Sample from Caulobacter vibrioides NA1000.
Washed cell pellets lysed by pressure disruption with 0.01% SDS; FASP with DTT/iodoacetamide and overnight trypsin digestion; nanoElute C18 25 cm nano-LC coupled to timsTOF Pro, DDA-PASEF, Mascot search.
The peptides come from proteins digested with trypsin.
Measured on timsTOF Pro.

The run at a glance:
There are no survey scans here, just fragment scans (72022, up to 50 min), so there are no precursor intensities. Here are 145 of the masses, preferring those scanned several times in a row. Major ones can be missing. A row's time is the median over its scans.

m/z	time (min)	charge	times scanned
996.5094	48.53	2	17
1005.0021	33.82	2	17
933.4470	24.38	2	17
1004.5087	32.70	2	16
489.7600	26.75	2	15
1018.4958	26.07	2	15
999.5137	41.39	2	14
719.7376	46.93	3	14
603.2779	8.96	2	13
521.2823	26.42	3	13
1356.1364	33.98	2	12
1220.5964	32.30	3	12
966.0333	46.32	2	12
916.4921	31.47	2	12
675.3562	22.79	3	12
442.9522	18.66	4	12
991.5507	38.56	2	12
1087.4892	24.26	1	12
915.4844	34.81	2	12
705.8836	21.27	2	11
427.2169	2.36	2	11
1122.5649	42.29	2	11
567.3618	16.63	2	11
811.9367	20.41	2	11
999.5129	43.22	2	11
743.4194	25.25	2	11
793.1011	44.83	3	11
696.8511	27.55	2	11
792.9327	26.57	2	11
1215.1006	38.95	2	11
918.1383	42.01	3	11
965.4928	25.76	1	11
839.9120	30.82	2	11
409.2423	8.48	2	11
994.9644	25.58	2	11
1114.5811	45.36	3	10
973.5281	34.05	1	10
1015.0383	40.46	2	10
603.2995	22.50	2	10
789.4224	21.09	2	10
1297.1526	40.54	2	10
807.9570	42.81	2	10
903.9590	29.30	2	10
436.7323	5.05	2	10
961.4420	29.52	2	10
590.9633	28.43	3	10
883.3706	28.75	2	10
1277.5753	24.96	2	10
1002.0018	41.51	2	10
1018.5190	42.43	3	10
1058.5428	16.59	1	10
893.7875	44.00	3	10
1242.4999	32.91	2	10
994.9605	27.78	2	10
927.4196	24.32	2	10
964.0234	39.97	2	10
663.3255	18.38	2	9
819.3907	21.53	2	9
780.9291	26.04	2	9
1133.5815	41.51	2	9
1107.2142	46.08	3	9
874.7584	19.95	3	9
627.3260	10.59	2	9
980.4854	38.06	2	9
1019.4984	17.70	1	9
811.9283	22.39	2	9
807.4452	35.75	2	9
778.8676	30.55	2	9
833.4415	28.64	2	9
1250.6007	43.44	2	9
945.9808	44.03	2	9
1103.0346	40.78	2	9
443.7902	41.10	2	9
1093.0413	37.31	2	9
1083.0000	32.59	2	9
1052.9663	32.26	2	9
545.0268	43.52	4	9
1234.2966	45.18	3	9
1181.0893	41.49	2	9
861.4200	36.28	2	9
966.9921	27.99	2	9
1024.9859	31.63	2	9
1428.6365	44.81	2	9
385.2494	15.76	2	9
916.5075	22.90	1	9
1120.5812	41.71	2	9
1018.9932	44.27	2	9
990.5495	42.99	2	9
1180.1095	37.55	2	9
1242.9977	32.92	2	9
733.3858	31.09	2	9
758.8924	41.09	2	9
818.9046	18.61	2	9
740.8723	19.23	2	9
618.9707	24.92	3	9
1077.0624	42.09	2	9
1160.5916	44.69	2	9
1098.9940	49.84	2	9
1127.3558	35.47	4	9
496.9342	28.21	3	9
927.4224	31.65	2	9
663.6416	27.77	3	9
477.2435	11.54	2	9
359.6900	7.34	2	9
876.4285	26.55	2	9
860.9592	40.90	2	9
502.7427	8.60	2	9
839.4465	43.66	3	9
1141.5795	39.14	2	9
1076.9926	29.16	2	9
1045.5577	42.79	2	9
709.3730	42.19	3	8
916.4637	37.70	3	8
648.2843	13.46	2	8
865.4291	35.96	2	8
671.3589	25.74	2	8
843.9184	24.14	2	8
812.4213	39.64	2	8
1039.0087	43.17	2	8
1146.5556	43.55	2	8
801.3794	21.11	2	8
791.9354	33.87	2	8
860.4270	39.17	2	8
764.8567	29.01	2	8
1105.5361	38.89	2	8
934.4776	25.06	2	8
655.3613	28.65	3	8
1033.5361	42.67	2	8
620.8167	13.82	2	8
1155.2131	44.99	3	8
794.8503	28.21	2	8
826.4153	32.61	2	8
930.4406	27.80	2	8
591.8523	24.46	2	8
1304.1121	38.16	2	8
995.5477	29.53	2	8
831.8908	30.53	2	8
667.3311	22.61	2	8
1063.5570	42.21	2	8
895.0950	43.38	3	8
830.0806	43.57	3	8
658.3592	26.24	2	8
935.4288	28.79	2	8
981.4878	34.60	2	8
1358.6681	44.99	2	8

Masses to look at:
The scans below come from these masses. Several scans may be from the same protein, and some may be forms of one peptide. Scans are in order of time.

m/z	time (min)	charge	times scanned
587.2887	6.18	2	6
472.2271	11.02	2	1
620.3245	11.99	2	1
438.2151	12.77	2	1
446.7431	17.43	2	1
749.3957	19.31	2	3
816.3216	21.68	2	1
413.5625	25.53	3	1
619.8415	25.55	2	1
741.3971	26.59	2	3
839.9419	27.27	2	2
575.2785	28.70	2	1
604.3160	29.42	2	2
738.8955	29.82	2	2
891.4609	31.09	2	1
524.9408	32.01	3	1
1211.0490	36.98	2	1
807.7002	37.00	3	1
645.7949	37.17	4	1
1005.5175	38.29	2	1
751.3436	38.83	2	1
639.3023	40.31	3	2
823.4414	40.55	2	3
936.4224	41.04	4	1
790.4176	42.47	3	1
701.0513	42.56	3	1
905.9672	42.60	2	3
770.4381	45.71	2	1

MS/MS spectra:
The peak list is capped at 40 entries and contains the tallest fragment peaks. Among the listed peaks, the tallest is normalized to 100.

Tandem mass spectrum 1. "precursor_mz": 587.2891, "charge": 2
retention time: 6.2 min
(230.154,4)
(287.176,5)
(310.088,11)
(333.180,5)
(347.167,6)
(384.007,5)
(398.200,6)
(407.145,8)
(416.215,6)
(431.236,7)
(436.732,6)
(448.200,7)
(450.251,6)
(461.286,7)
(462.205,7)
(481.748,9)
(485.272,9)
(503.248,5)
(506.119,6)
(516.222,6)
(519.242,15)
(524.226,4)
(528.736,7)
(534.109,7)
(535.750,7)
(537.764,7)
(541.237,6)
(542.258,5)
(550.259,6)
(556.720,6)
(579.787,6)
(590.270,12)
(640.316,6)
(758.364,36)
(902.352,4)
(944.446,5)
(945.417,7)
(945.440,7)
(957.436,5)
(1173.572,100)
Annotated peaks:
  333.180 y3
  448.200 y4
  519.242 y5
  590.270 y6
  758.364 y8
  944.446 y10
  230.154 b2
  287.176 b3
  416.215 b4
  398.200 b4-H2O
  1173.572 precursor
Top candidate: TKGEPAAAN(deam)DAK
Chance of being right: 0.95
Other possibilities: none
From: Sec translocon accessory complex subunit YajC (CCNA_02071, A0A0H3CB17)

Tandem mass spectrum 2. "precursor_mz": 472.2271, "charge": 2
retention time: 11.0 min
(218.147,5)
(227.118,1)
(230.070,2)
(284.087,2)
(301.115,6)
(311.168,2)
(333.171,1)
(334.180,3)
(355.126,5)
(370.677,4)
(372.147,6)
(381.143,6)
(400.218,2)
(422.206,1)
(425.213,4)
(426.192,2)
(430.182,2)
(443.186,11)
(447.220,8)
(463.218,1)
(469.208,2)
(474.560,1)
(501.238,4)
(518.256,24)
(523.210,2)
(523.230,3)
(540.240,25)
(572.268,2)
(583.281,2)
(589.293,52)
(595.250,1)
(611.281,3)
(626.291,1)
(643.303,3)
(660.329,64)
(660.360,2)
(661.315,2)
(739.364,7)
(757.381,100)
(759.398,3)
Annotated peaks:
  218.147 y2
  333.171 y3
  447.220 y4
  518.256 y5
  589.293 y6
  660.329 y7
  757.381 y8
  426.192 b5
  611.281 b7
  501.238 y5-NH3
  572.268 y6-NH3
  643.303 y7-NH3
  739.364 y8-H2O
  370.677 y8-NH3²⁺
  583.281 a7
  463.218 precursor-H2O²⁺
  301.115 internal AND
  311.168 internal PAAA
  372.147 internal AAND
  425.213 internal PAAAN
  540.240 internal PAAAND
Top candidate: GEPAAANDAK
Chance of being right: 0.99
Other possibilities: none
From: Sec translocon accessory complex subunit YajC (CCNA_02071, A0A0H3CB17)

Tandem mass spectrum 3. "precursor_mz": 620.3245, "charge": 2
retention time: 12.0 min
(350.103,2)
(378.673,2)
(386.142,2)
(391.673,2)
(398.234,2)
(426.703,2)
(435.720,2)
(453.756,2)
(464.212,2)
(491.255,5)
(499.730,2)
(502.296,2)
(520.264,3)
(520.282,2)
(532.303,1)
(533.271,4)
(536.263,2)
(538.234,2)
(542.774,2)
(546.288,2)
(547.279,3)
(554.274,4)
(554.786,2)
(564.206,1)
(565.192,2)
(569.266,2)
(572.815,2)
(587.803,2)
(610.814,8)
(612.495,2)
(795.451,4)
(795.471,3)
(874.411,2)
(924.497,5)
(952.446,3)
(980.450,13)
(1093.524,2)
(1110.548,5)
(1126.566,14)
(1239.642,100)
Annotated peaks:
  502.296 y4
  795.451 y6
  398.234 y6²⁺
  924.497 y7
  520.264 y8²⁺
  1126.566 y9
  426.703 b7²⁺
  980.450 b8
  1093.524 b9
  547.279 b9²⁺
  453.756 y7-H2O²⁺
  554.786 y9-H2O²⁺
  1239.642 precursor
  536.263 internal HRNQ
  538.234 internal DEHR
Top candidate: LSDEHRNQLK
Chance of being right: 0.99
Other possibilities: none
From: Serine--tRNA ligase (serS, B8GX53)

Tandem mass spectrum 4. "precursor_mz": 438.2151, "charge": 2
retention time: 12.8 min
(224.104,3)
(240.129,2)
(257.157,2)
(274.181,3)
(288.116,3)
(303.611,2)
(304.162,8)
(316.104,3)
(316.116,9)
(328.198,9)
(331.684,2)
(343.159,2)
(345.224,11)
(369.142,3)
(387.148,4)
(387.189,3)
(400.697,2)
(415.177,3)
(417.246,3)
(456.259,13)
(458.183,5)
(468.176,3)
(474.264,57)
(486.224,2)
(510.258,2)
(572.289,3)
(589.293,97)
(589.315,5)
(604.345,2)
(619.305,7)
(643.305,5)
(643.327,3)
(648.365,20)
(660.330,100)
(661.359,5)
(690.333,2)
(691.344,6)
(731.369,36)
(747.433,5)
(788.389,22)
Annotated peaks:
  345.224 y3
  474.264 y4
  589.293 y5
  660.330 y6
  731.369 y7
  788.389 y8
  328.198 y3-NH3
  456.259 y4-H2O
  643.305 y6-NH3
  316.116 internal ADE
  387.148 internal AADE
Top candidate: SGAADEAVR
Chance of being right: 0.99
Other possibilities: none
From: Serine--tRNA ligase (serS, B8GX53)

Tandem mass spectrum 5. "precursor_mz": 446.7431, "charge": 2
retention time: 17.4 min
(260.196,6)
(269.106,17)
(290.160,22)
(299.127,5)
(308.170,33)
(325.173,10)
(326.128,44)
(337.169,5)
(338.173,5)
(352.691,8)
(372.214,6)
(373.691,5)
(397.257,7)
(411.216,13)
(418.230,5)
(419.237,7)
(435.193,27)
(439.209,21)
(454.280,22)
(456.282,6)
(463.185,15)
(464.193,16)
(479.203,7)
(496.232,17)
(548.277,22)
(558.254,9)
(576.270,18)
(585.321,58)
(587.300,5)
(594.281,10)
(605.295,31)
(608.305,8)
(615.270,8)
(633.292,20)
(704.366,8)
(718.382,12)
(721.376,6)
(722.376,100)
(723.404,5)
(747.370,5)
Annotated peaks:
  260.196 y2
  397.257 y3
  454.280 y4
  585.321 y5
  722.376 y6
  418.230 y7²⁺
  308.170 b3
  439.209 b4
  496.232 b5
  633.292 b6
  373.691 b7²⁺
  290.160 b3-H2O
  411.216 a4
  605.295 a6
  269.106 internal HM
  326.128 internal HMG
  463.185 internal HMGH
Top candidate: GIHMGHLK
Chance of being right: 0.99
Other possibilities: none
From: Phenylalanine--tRNA ligase alpha subunit (pheS, B8H307)

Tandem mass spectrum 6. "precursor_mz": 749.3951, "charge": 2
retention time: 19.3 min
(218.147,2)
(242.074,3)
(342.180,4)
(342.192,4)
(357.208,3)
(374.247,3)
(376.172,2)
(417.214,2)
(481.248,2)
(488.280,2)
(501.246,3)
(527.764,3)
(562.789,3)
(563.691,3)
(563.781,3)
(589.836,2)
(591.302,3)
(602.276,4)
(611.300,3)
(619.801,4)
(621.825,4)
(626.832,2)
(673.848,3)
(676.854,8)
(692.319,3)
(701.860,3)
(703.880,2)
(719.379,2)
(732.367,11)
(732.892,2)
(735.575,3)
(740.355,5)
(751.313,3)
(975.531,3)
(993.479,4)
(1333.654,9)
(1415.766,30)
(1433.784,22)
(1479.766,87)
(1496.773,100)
Annotated peaks:
  488.280 y4
  975.531 y8
  562.789 b9²⁺
  619.801 b10²⁺
  357.208 y3-NH3
  676.854 y11-NH3²⁺
  732.367 b6-H2O
  993.479 b8-NH3
  1333.654 b11-H2O
Top candidate: QKEHLNM(ox)LNNLK
Chance of being right: 0.90
Other possibilities: none
From: Sec translocon accessory complex subunit YajC (CCNA_02071, A0A0H3CB17)

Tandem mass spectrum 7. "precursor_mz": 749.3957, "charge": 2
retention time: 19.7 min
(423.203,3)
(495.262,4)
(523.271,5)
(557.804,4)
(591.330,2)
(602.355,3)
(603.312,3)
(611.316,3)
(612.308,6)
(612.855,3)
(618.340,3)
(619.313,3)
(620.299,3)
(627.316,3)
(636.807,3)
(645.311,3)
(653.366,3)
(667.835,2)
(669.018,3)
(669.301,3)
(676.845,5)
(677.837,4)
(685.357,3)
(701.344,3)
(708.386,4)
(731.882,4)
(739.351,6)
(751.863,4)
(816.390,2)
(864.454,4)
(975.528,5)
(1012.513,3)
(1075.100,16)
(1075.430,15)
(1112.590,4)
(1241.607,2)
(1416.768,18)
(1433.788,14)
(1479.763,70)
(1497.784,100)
Annotated peaks:
  975.528 y8
  1112.590 y9
  1241.607 y10
  685.357 y11²⁺
  523.271 b4
  612.308 y10-H2O²⁺
  653.366 y11-CH4SO²⁺
  676.845 y11-NH3²⁺
  618.340 b5-H2O
  619.313 b5-NH3
  667.835 b11-NH3²⁺
  1497.784 precursor
Top candidate: QKEHLNM(ox)LNNLK
Chance of being right: 0.90
Other possibilities: none
From: Sec translocon accessory complex subunit YajC (CCNA_02071, A0A0H3CB17)

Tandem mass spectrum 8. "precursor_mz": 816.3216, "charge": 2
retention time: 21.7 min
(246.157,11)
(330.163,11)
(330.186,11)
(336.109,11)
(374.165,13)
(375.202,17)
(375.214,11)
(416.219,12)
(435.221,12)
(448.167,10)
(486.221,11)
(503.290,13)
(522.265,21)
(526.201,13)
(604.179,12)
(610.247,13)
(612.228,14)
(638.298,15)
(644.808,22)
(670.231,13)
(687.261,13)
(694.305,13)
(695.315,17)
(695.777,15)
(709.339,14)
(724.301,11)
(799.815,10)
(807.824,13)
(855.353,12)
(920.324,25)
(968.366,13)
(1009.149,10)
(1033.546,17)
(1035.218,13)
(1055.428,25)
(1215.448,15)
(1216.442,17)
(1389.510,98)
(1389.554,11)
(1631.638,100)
Annotated peaks:
  246.157 y2
  375.202 y3
  522.265 y4
  694.305 y6
  1055.428 y9
  1215.448 y10
  1389.510 y12
  330.163 b3
  920.324 b8-H2O
  807.824 precursor-NH3²⁺
  1631.638 precursor
  1216.442 y10 isotope
Top candidate: EISSC(cam)SNC(cam)GDFQ(deam)AR
Chance of being right: 0.98
Other possibilities: none
From: Serine--tRNA ligase (serS, B8GX53)

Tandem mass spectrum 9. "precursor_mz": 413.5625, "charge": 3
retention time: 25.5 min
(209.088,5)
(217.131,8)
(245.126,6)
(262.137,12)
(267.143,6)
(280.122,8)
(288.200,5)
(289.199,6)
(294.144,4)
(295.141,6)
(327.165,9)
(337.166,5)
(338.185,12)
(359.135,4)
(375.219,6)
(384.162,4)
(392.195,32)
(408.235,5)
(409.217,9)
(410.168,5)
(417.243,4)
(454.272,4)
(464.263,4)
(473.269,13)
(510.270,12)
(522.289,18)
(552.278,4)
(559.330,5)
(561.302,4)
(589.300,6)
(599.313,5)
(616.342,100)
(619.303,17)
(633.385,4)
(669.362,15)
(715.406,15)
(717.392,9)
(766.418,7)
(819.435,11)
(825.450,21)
Annotated peaks:
  262.137 y2
  375.219 y3
  522.289 y4
  669.362 y5
  766.418 y6
  473.269 b4
  717.392 b6
  327.165 b3-H2O
  392.195 internal PFF
Top candidate: KTDKPFFIDK
Chance of being right: 0.99
Other possibilities: none
From: Tetratricopeptide repeat family protein (CCNA_03228, A0A0H3CBU7)

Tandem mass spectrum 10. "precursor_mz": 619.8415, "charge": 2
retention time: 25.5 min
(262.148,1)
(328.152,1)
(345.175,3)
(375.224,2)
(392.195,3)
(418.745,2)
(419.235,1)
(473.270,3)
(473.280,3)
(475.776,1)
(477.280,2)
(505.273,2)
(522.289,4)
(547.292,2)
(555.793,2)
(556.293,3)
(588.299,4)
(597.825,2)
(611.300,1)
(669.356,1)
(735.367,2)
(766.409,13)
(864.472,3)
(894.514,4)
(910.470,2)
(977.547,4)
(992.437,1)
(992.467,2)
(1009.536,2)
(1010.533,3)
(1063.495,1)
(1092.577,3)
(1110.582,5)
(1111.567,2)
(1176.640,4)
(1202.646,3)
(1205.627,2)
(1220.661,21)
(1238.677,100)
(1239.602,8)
The same neutral mass as scan 9, in a different charge state and at about the same time. Shared peaks include scan 9's b4, y3, y4, y5 and y6.
Annotated peaks:
  375.224 y3
  522.289 y4
  669.356 y5
  766.409 y6
  894.514 y7
  1009.536 y8
  505.273 y8²⁺
  1110.582 y9
  555.793 y9²⁺
  345.175 b3
  473.270 b4
  864.472 b7
  977.547 b8
  1092.577 b9
  547.292 y9-NH3²⁺
  328.152 b3-NH3
  1238.677 precursor
  392.195 internal PFF
  1010.533 y8 isotope
Top candidate: KTDKPFFIDK
Chance of being right: 0.99
Other possibilities: none
From: Tetratricopeptide repeat family protein (CCNA_03228, A0A0H3CBU7)

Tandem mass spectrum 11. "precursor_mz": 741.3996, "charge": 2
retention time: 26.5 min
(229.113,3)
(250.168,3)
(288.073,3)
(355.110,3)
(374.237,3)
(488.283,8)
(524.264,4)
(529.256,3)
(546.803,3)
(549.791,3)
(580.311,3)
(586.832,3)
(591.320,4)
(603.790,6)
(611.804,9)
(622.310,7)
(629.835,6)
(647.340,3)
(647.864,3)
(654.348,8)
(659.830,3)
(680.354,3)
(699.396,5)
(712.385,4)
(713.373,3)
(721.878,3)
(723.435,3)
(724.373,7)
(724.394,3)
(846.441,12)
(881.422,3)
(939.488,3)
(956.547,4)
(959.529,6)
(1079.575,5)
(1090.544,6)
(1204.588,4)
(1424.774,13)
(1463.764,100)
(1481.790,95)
Against scan 6, this peptide measures about 15.99 Da lighter. The peaks in common include scan 6's y4. Shifted by that mass, divided by the ion's charge: that scan's b10²⁺ to 611.804, y8 to 959.529.
Annotated peaks:
  374.237 y3
  488.283 y4
  846.441 y7
  959.529 y8
  881.422 b7
  611.804 b10²⁺
  1079.575 y9-NH3
  1090.544 b9-H2O
  1204.588 b10-H2O
  659.830 b11-NH3²⁺
Top candidate: QKEHLNMLNNLK
Chance of being right: 0.99
Other possibilities: none
From: Sec translocon accessory complex subunit YajC (CCNA_02071, A0A0H3CB17)

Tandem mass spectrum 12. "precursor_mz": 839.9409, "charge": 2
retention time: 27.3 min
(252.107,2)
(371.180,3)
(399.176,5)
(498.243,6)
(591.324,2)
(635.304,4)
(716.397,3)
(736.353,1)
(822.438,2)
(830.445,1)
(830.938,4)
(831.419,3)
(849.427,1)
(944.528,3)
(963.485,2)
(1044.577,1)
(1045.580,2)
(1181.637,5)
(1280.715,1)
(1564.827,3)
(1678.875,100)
Annotated peaks:
  716.397 y8
  830.445 y9
  1044.577 y11
  1181.637 y12
  591.324 y12²⁺
  1280.715 y13
  1564.827 y15
  252.107 b3
  399.176 b4
  498.243 b5
  635.304 b6
  736.353 b7
  849.427 b8
  963.485 b9
  371.180 a4
  830.938 precursor-H2O²⁺
  831.419 precursor-NH3²⁺
  1678.875 precursor
Top candidate: GGHFVHTLNGSGLAVGR
Chance of being right: 0.99
Other possibilities: none
From: Serine--tRNA ligase (serS, B8GX53)

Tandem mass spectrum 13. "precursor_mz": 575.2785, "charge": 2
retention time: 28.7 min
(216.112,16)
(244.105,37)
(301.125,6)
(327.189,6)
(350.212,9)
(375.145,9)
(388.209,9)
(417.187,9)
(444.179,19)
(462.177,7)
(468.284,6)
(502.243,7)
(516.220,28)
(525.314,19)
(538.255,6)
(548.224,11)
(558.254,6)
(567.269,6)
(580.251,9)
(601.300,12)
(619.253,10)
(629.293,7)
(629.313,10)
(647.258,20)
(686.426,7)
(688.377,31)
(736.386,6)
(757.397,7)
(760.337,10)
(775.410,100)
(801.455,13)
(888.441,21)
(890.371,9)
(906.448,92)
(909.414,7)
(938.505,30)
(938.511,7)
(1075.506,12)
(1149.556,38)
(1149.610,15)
Annotated peaks:
  468.284 y4
  525.314 y5
  688.377 y6
  775.410 y7
  388.209 y7²⁺
  906.448 y8
  244.105 b2
  375.145 b3
  462.177 b4
  890.371 b8
  757.397 y7-H2O
  888.441 y8-H2O
  1075.506 y9-NH3
  538.255 y9-NH3²⁺
  216.112 a2
  1149.556 precursor
Top candidate: GWMSYGHALK
Chance of being right: 0.99
Other possibilities: none
From: Tetratricopeptide repeat family protein (CCNA_03228, A0A0H3CBU7)

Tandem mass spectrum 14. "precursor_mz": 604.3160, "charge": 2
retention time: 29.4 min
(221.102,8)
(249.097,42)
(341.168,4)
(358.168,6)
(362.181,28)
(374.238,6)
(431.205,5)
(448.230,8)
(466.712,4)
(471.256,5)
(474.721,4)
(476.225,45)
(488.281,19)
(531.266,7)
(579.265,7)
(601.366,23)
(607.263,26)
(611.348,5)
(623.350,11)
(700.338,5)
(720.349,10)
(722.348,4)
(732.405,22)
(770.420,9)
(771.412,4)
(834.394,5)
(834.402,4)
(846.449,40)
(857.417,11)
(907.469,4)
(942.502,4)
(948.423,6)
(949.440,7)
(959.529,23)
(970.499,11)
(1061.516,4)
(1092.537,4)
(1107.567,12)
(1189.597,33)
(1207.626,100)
Against scan 11, the neutral mass is about 274.17 Da lighter. Shared peaks include that scan's y3, y4, y7 and y8. Moved by the same mass, divided by the ion's charge: that scan's b7 to 607.263 (b5 here), b10²⁺ to 474.721 (b8²⁺ here).
Annotated peaks:
  374.238 y3
  488.281 y4
  601.366 y5
  732.405 y6
  846.449 y7
  959.529 y8
  249.097 b2
  362.181 b3
  476.225 b4
  607.263 b5
  720.349 b6
  834.394 b7
  948.423 b8
  474.721 b8²⁺
  1061.516 b9
  531.266 b9²⁺
  471.256 y4-NH3
  942.502 y8-NH3
  221.102 a2
  448.230 a4
  579.265 a5
  1207.626 precursor
Top candidate: (pyro)-EHLNMLNNLK
Chance of being right: 0.75
Other possibilities: none
From: Sec translocon accessory complex subunit YajC (CCNA_02071, A0A0H3CB17), if the peptide is right

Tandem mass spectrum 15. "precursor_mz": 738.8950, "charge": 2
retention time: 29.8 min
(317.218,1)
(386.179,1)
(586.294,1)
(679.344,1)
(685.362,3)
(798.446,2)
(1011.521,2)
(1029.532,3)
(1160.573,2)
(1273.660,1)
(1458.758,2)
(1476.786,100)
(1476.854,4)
Annotated peaks:
  317.218 y3
  679.344 y7
  386.179 b3
  586.294 b5
  685.362 b6
  798.446 b7
  1029.532 b10
  1160.573 b11
  1273.660 b12
  1011.521 b10-H2O
  1476.786 precursor
Top candidate: RNDTVVLSSGMIGK
Chance of being right: 0.99
Other possibilities: none
From: Sec translocon accessory complex subunit YajC (CCNA_02071, A0A0H3CB17)

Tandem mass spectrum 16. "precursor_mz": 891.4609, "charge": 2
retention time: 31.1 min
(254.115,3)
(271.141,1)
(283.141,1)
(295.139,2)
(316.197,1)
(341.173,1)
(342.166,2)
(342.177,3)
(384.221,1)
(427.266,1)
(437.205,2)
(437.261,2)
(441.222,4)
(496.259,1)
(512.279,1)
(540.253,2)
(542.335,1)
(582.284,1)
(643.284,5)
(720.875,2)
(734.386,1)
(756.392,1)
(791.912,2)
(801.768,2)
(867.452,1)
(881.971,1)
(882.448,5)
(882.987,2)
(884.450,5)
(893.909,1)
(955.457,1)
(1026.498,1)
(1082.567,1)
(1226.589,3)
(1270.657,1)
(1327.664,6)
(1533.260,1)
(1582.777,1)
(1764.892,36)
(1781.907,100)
Annotated peaks:
  441.222 y3
  643.284 y5
  884.450 y7
  1270.657 y11
  1327.664 y12
  720.875 y13²⁺
  756.392 y14²⁺
  791.912 y15²⁺
  271.141 b3
  342.177 b4
  512.279 b6
  254.115 b3-NH3
  582.284 b7-NH3
  882.448 precursor-H2O²⁺
  1781.907 precursor
Top candidate: QAAAIGSALDKLSDEHR
Chance of being right: 0.99
Other possibilities: none
From: Serine--tRNA ligase (serS, B8GX53)

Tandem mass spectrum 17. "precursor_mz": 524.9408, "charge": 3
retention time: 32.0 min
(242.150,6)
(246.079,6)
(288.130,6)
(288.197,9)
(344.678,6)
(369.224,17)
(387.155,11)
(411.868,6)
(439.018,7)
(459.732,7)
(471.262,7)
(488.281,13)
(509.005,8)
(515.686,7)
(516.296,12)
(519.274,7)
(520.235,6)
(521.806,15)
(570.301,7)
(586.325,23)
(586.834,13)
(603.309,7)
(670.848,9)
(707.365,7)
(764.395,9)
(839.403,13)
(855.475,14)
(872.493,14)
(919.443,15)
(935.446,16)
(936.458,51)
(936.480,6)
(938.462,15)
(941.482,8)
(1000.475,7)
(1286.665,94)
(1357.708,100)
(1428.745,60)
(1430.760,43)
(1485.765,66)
Compared with scan 4, this peptide measures about 697.38 Da heavier. Moved by the same mass: scan 4's y5 to 1286.665 (y11 here), y6 to 1357.708 (y12 here), y7 to 1428.745 (y13 here), y8 to 1485.765 (y14 here).
Annotated peaks:
  488.281 y4
  603.309 y5
  872.493 y7
  521.806 y9²⁺
  586.325 y10²⁺
  1286.665 y11
  1357.708 y12
  1428.745 y13
  1485.765 y14
  855.475 y7-NH3
  670.848 y12-NH3²⁺
  839.403 b9-H2O
Top candidate: SGAADEAVRLDAELR
Chance of being right: 0.90
Other possibilities: none
From: Serine--tRNA ligase (serS, B8GX53)

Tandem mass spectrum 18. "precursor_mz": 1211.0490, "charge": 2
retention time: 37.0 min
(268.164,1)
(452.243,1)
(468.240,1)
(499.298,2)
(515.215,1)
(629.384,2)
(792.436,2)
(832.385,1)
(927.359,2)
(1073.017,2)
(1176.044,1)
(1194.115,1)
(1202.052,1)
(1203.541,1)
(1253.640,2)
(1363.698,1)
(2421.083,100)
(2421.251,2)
Annotated peaks:
  629.384 y7
  792.436 y8
  515.215 b5
  927.359 b8-NH3
  1202.052 precursor-H2O²⁺
  2421.083 precursor
Top candidate: AQEDAQDWDASFQHYAAGAAIR
Chance of being right: 0.60
Other possibilities: none
From: Tetratricopeptide repeat family protein (CCNA_03228, A0A0H3CBU7), if the peptide is right

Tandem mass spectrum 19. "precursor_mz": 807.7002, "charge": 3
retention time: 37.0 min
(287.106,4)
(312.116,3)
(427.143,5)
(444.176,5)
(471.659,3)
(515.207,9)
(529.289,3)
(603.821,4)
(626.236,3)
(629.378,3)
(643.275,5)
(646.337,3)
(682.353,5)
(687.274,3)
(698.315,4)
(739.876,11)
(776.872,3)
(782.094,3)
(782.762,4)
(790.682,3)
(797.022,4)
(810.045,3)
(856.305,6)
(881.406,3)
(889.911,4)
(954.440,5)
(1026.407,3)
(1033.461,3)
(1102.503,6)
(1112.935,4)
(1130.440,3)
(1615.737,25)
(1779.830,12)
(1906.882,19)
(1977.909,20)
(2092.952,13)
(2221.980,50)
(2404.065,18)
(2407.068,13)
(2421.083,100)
Annotated peaks:
  629.378 y7
  529.289 y10²⁺
  646.337 y12²⁺
  889.911 y16²⁺
  1906.882 y17
  1977.909 y18
  2092.952 y19
  2221.980 y20
  444.176 b4
  515.207 b5
  643.275 b6
  1130.440 b10
  881.406 y16-NH3²⁺
  1102.503 y20-H2O²⁺
  312.116 b3-NH3
  427.143 b4-NH3
  626.236 b6-NH3
  2421.083 precursor
Top candidate: AQEDAQDWDASFQHYAAGAAIR
Chance of being right: 0.90
Other possibilities: none
From: Tetratricopeptide repeat family protein (CCNA_03228, A0A0H3CBU7)

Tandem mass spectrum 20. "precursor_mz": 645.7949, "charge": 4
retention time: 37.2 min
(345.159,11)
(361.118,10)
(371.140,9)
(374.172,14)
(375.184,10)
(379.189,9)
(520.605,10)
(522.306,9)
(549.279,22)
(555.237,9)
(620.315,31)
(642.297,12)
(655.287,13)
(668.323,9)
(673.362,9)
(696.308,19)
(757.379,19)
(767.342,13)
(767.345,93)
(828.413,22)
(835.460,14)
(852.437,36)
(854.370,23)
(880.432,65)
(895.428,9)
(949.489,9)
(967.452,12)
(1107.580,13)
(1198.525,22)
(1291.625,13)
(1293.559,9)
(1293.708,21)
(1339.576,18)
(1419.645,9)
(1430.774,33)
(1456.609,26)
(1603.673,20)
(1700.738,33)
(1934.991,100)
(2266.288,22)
Annotated peaks:
  767.342 y6
  854.370 y7
  967.452 y8
  1198.525 y10
  1456.609 y12
  1603.673 y13
  1700.738 y14
  767.345 b7
  880.432 b8
  555.237 y9-H2O²⁺
  655.287 y11-H2O²⁺
  852.437 a8
  345.159 internal AC(cam)L
  361.118 internal EAC(cam)
  374.172 internal PFE
Top candidate: ALLDHC(cam)GLPFEEAC(cam)LSPHENDR
Chance of being right: 0.90
Other possibilities: none
From: Tetratricopeptide repeat family protein (CCNA_03228, A0A0H3CBU7)

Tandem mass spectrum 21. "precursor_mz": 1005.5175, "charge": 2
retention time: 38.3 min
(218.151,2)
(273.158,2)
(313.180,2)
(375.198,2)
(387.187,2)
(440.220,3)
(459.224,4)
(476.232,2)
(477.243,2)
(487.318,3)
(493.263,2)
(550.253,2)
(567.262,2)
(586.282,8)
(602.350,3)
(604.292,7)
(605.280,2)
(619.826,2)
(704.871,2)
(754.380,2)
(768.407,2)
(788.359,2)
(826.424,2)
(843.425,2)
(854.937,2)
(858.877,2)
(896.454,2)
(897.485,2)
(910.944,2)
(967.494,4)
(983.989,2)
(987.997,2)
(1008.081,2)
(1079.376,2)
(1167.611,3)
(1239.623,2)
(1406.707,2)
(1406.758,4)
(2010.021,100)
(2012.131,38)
Annotated peaks:
  375.198 y3
  754.380 y6
  896.454 y8
  967.494 y9
  1167.611 y11
  619.826 y12²⁺
  1406.758 y14
  476.232 b5
  604.292 b6
  843.425 b9
  387.187 b4-H2O
  586.282 b6-H2O
  1239.623 b14-NH3
  2010.021 precursor
Top candidate: TTTTAQPAASLAAALEHAER
Chance of being right: 0.90
Other possibilities: none
From: Tetratricopeptide repeat family protein (CCNA_03228, A0A0H3CBU7)

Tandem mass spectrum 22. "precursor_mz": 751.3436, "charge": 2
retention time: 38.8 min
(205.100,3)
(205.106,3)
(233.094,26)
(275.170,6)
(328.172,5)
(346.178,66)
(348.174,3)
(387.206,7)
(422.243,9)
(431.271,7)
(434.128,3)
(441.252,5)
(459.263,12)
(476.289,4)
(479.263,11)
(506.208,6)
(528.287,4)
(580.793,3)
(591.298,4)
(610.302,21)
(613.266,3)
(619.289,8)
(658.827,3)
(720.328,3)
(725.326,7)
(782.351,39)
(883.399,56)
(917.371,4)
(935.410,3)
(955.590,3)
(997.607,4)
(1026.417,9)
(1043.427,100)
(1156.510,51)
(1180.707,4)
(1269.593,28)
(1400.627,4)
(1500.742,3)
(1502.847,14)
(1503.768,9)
Annotated peaks:
  275.170 y3
  422.243 y4
  479.263 y5
  610.302 y6
  725.326 y7
  782.351 y8
  883.399 y9
  1043.427 y10
  1156.510 y11
  1269.593 y12
  1400.627 y13
  233.094 b2
  346.178 b3
  459.263 b4
  619.289 b5
  720.328 b6
  1026.417 y10-NH3
  328.172 b3-H2O
  441.252 b4-H2O
  205.100 a2
  431.271 a4
  591.298 a5
  387.206 internal LLC(cam)
Top candidate: TMLLC(cam)TGDMGFGAK
Chance of being right: 0.99
Other possibilities: none
From: Serine--tRNA ligase (serS, B8GX53)

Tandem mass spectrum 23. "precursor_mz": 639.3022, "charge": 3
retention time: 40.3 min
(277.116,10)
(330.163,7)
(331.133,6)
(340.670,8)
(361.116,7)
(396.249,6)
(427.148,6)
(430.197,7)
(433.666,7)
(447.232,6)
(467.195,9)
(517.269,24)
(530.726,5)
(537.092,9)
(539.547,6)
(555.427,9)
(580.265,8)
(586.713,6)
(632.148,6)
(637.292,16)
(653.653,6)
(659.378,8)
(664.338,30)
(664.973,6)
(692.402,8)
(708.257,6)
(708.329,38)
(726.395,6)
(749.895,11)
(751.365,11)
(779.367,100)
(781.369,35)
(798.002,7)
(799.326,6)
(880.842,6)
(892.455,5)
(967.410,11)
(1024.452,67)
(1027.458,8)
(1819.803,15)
Annotated peaks:
  517.269 y5
  664.338 y6
  1024.452 y10
  467.195 b4
  580.265 b5
  637.292 b6
  708.329 b7
  779.367 b8
  892.455 b9
  277.116 internal FE
  361.116 internal GGMD
Top candidate: DHVDLGAALGGMDFEAAAR
Chance of being right: 0.90
Other possibilities: none
From: Serine--tRNA ligase (serS, B8GX53)

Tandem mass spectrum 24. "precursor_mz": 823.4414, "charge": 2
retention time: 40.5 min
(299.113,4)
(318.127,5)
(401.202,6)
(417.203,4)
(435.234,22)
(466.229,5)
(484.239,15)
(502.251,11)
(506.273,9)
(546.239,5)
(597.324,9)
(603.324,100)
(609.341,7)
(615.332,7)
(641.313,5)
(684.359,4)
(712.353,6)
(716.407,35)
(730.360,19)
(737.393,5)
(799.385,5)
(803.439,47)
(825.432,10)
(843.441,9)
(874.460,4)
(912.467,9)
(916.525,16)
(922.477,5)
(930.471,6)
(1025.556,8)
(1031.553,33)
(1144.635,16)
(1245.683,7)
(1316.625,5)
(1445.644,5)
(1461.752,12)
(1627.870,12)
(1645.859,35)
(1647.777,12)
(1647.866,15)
Annotated peaks:
  435.234 y3
  506.273 y4
  603.324 y5
  716.407 y6
  803.439 y7
  916.525 y8
  1031.553 y9
  1144.635 y10
  1245.683 y11
  1461.752 y13
  401.202 b4
  502.251 b5
  615.332 b6
  730.360 b7
  843.441 b8
  930.471 b9
  484.239 b5-H2O
  597.324 b6-H2O
  712.353 b7-H2O
  825.432 b8-H2O
  912.467 b9-H2O
  1025.556 b10-H2O
  318.127 internal SET
Top candidate: LASETLDLSLPAPYR
Chance of being right: 0.99
Other possibilities: none
From: Phenylalanine--tRNA ligase alpha subunit (pheS, B8H307)

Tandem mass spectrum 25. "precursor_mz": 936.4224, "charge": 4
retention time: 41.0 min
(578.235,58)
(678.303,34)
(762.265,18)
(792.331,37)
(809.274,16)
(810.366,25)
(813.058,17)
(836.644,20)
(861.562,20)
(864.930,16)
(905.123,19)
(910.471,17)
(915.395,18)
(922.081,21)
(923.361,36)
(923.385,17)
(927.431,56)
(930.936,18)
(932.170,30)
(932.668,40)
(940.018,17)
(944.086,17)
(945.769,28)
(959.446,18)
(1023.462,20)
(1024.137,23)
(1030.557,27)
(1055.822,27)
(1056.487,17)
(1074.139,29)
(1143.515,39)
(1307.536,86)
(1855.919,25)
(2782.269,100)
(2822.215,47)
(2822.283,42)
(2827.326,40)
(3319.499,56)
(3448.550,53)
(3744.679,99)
Annotated peaks:
  578.235 y4
  792.331 y6
  923.361 y7
  1307.536 y11
  3319.499 y28
  3448.550 y29
  810.366 b7
  1055.822 b27³⁺
  932.170 precursor-NH3⁴⁺
Top candidate: FFETDAVTTQFRPHHFPFTEPSAEMDVQC(cam)DR
Chance of being right: 0.60
Other possibilities: none
From: Phenylalanine--tRNA ligase alpha subunit (pheS, B8H307), if the peptide is right

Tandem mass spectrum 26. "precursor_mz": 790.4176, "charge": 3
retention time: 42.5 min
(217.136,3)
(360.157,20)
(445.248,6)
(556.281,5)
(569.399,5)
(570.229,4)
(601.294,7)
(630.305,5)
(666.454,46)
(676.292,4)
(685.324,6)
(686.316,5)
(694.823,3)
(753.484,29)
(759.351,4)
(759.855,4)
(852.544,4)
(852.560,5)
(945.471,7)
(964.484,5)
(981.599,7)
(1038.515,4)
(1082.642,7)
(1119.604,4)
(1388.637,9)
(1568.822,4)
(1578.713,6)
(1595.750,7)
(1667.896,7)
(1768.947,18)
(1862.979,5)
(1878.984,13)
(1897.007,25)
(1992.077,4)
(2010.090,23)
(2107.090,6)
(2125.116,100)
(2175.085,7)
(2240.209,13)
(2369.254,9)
Annotated peaks:
  569.399 y5
  666.454 y6
  753.484 y7
  852.560 y8
  981.599 y9
  1082.642 y10
  1568.822 y14
  1667.896 y15
  1768.947 y16
  1897.007 y17
  2010.090 y18
  2125.116 y19
  1119.604 y20²⁺
  360.157 b3
  601.294 b5
  1388.637 b12
  694.823 b12²⁺
  759.351 b13²⁺
  1878.984 y17-H2O
  1992.077 y18-H2O
  2107.090 y19-H2O
  685.324 b6-NH3
  686.316 b12-NH3²⁺
  217.136 a2
  759.855 b13²⁺ isotope
Top candidate: MLDLQTVEHGYTEVSPPLLVK
Chance of being right: 0.99
Other possibilities: none
From: Serine--tRNA ligase (serS, B8GX53)

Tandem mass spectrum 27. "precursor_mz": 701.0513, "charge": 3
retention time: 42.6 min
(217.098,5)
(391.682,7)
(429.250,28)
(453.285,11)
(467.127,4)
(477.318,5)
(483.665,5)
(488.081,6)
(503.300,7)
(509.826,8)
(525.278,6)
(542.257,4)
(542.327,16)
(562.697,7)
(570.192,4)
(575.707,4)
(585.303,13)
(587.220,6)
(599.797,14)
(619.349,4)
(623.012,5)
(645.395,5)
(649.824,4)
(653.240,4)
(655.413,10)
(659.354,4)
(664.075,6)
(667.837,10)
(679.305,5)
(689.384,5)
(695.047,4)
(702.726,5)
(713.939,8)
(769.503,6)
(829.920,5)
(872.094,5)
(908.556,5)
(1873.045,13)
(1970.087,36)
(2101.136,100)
Annotated peaks:
  429.250 y4
  542.327 y5
  655.413 y6
  453.285 y8²⁺
  509.826 y9²⁺
  645.395 y12²⁺
  713.939 y13²⁺
  1873.045 y17
  1970.087 y18
  542.257 b10²⁺
  587.220 b5-NH3
  695.047 precursor-H2O³⁺
  2101.136 precursor
  477.318 internal LIHL
Top candidate: MPNNFAHTGLIHLILPNAK
Chance of being right: 0.99
Other possibilities: none
From: Tetratricopeptide repeat family protein (CCNA_03228, A0A0H3CBU7)

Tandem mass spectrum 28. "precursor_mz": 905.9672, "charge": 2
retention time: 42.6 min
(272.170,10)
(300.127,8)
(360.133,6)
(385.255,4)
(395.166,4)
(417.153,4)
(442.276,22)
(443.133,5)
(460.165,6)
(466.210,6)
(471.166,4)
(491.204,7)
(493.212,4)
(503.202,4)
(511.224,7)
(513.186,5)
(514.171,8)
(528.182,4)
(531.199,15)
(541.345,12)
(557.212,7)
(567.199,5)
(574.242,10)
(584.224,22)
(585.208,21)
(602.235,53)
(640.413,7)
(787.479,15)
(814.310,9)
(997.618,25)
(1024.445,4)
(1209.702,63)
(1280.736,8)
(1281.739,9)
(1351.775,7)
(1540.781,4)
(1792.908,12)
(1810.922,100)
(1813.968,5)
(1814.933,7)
Annotated peaks:
  272.170 y2
  385.255 y3
  442.276 y4
  541.345 y5
  640.413 y6
  787.479 y7
  997.618 y9
  1209.702 y11
  1280.736 y12
  1351.775 y13
  300.127 b4
  460.165 b5
  531.199 b6
  602.235 b7
  814.310 b9
  1024.445 b11
  443.133 b5-NH3
  513.186 b6-H2O
  514.171 b6-NH3
  584.224 b7-H2O
  585.208 b7-NH3
  503.202 a6
  574.242 a7
  1810.922 precursor
  360.133 internal GC(cam)AA
  417.153 internal QGC(cam)A
  1281.739 y12 isotope
Top candidate: GGQGC(cam)AAPDPIFVVGLPR
Chance of being right: 0.99
Other possibilities: none
From: Tetratricopeptide repeat family protein (CCNA_03228, A0A0H3CBU7)

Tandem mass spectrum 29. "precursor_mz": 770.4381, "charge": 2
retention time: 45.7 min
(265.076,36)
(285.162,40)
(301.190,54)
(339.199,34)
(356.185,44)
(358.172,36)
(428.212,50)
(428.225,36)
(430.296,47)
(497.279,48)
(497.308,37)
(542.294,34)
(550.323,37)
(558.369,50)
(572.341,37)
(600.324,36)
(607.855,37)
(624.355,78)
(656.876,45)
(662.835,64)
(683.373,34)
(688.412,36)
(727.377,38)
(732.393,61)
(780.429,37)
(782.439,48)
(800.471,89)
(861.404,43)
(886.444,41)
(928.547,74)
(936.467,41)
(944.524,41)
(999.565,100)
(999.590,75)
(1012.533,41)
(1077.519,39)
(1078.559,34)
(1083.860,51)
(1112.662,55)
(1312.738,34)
Annotated peaks:
  430.296 y4
  558.369 y5
  928.547 y8
  999.590 y9
  1112.662 y10
  1312.738 y12
  656.876 y12²⁺
  428.212 b4
Top candidate: NLEALAQIEQLVAK
Chance of being right: 0.90
Other possibilities: none
From: Tetratricopeptide repeat family protein (CCNA_03228, A0A0H3CBU7)

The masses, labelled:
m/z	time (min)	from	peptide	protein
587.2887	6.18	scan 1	TKGEPAAAN(deam)DAK	Sec translocon accessory complex subunit YajC (A0A0H3CB17)
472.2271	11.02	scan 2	GEPAAANDAK	Sec translocon accessory complex subunit YajC (A0A0H3CB17)
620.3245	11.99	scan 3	LSDEHRNQLK	serS
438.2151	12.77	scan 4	SGAADEAVR	serS
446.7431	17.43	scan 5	GIHMGHLK	pheS
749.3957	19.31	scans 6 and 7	QKEHLNM(ox)LNNLK	Sec translocon accessory complex subunit YajC (A0A0H3CB17)
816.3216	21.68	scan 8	EISSC(cam)SNC(cam)GDFQ(deam)AR	serS
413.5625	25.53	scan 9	KTDKPFFIDK	Tetratricopeptide repeat family protein (A0A0H3CBU7)
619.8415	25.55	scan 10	KTDKPFFIDK	Tetratricopeptide repeat family protein (A0A0H3CBU7)
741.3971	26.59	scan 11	QKEHLNMLNNLK	Sec translocon accessory complex subunit YajC (A0A0H3CB17)
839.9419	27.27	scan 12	GGHFVHTLNGSGLAVGR	serS
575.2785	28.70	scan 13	GWMSYGHALK	Tetratricopeptide repeat family protein (A0A0H3CBU7)
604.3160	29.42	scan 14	(pyro)-EHLNMLNNLK (uncertain)	Sec translocon accessory complex subunit YajC (A0A0H3CB17), if the peptide is right
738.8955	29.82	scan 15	RNDTVVLSSGMIGK	Sec translocon accessory complex subunit YajC (A0A0H3CB17)
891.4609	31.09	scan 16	QAAAIGSALDKLSDEHR	serS
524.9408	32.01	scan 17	SGAADEAVRLDAELR	serS
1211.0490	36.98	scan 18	AQEDAQDWDASFQHYAAGAAIR (uncertain)	Tetratricopeptide repeat family protein (A0A0H3CBU7), if the peptide is right
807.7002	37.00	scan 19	AQEDAQDWDASFQHYAAGAAIR	Tetratricopeptide repeat family protein (A0A0H3CBU7)
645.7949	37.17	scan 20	ALLDHC(cam)GLPFEEAC(cam)LSPHENDR	Tetratricopeptide repeat family protein (A0A0H3CBU7)
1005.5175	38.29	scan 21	TTTTAQPAASLAAALEHAER	Tetratricopeptide repeat family protein (A0A0H3CBU7)
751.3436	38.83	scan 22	TMLLC(cam)TGDMGFGAK	serS
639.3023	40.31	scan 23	DHVDLGAALGGMDFEAAAR	serS
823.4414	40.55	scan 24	LASETLDLSLPAPYR	pheS
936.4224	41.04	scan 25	FFETDAVTTQFRPHHFPFTEPSAEMDVQC(cam)DR (uncertain)	pheS, if the peptide is right
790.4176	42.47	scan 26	MLDLQTVEHGYTEVSPPLLVK	serS
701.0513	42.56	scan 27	MPNNFAHTGLIHLILPNAK	Tetratricopeptide repeat family protein (A0A0H3CBU7)
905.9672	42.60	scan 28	GGQGC(cam)AAPDPIFVVGLPR	Tetratricopeptide repeat family protein (A0A0H3CBU7)
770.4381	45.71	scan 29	NLEALAQIEQLVAK	Tetratricopeptide repeat family protein (A0A0H3CBU7)

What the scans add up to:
- Scans 1, 2, 6, 7, 11 and 15: 4 peptides of Sec translocon accessory complex subunit YajC (CCNA_02071, A0A0H3CB17). These scans cover residues 35-60 and 91-102 of its 103 residues. Scan 14 may belong here too.
- Scans 3, 4, 8, 12, 16, 17, 22, 23 and 26: 9 peptides of Serine--tRNA ligase (serS, B8GX53). These scans cover residues 24-38, 144-162, 186-206, 241-261, 374-387, 404-417 and 430-446 of its 482 residues.
- Scans 5 and 24: 2 peptides of Phenylalanine--tRNA ligase alpha subunit (pheS, B8H307). These scans cover residues 87-101 and 222-229 of its 357 residues. Scan 25 may belong here too.
- Scans 9, 10, 13, 19, 20, 21, 27, 28 and 29: 8 peptides of Tetratricopeptide repeat family protein (CCNA_03228, A0A0H3CBU7). These scans cover residues 2-21, 229-242, 283-292, 361-382, 413-430, 502-530 and 603-624 of its 673 residues. Scan 18 may belong here too.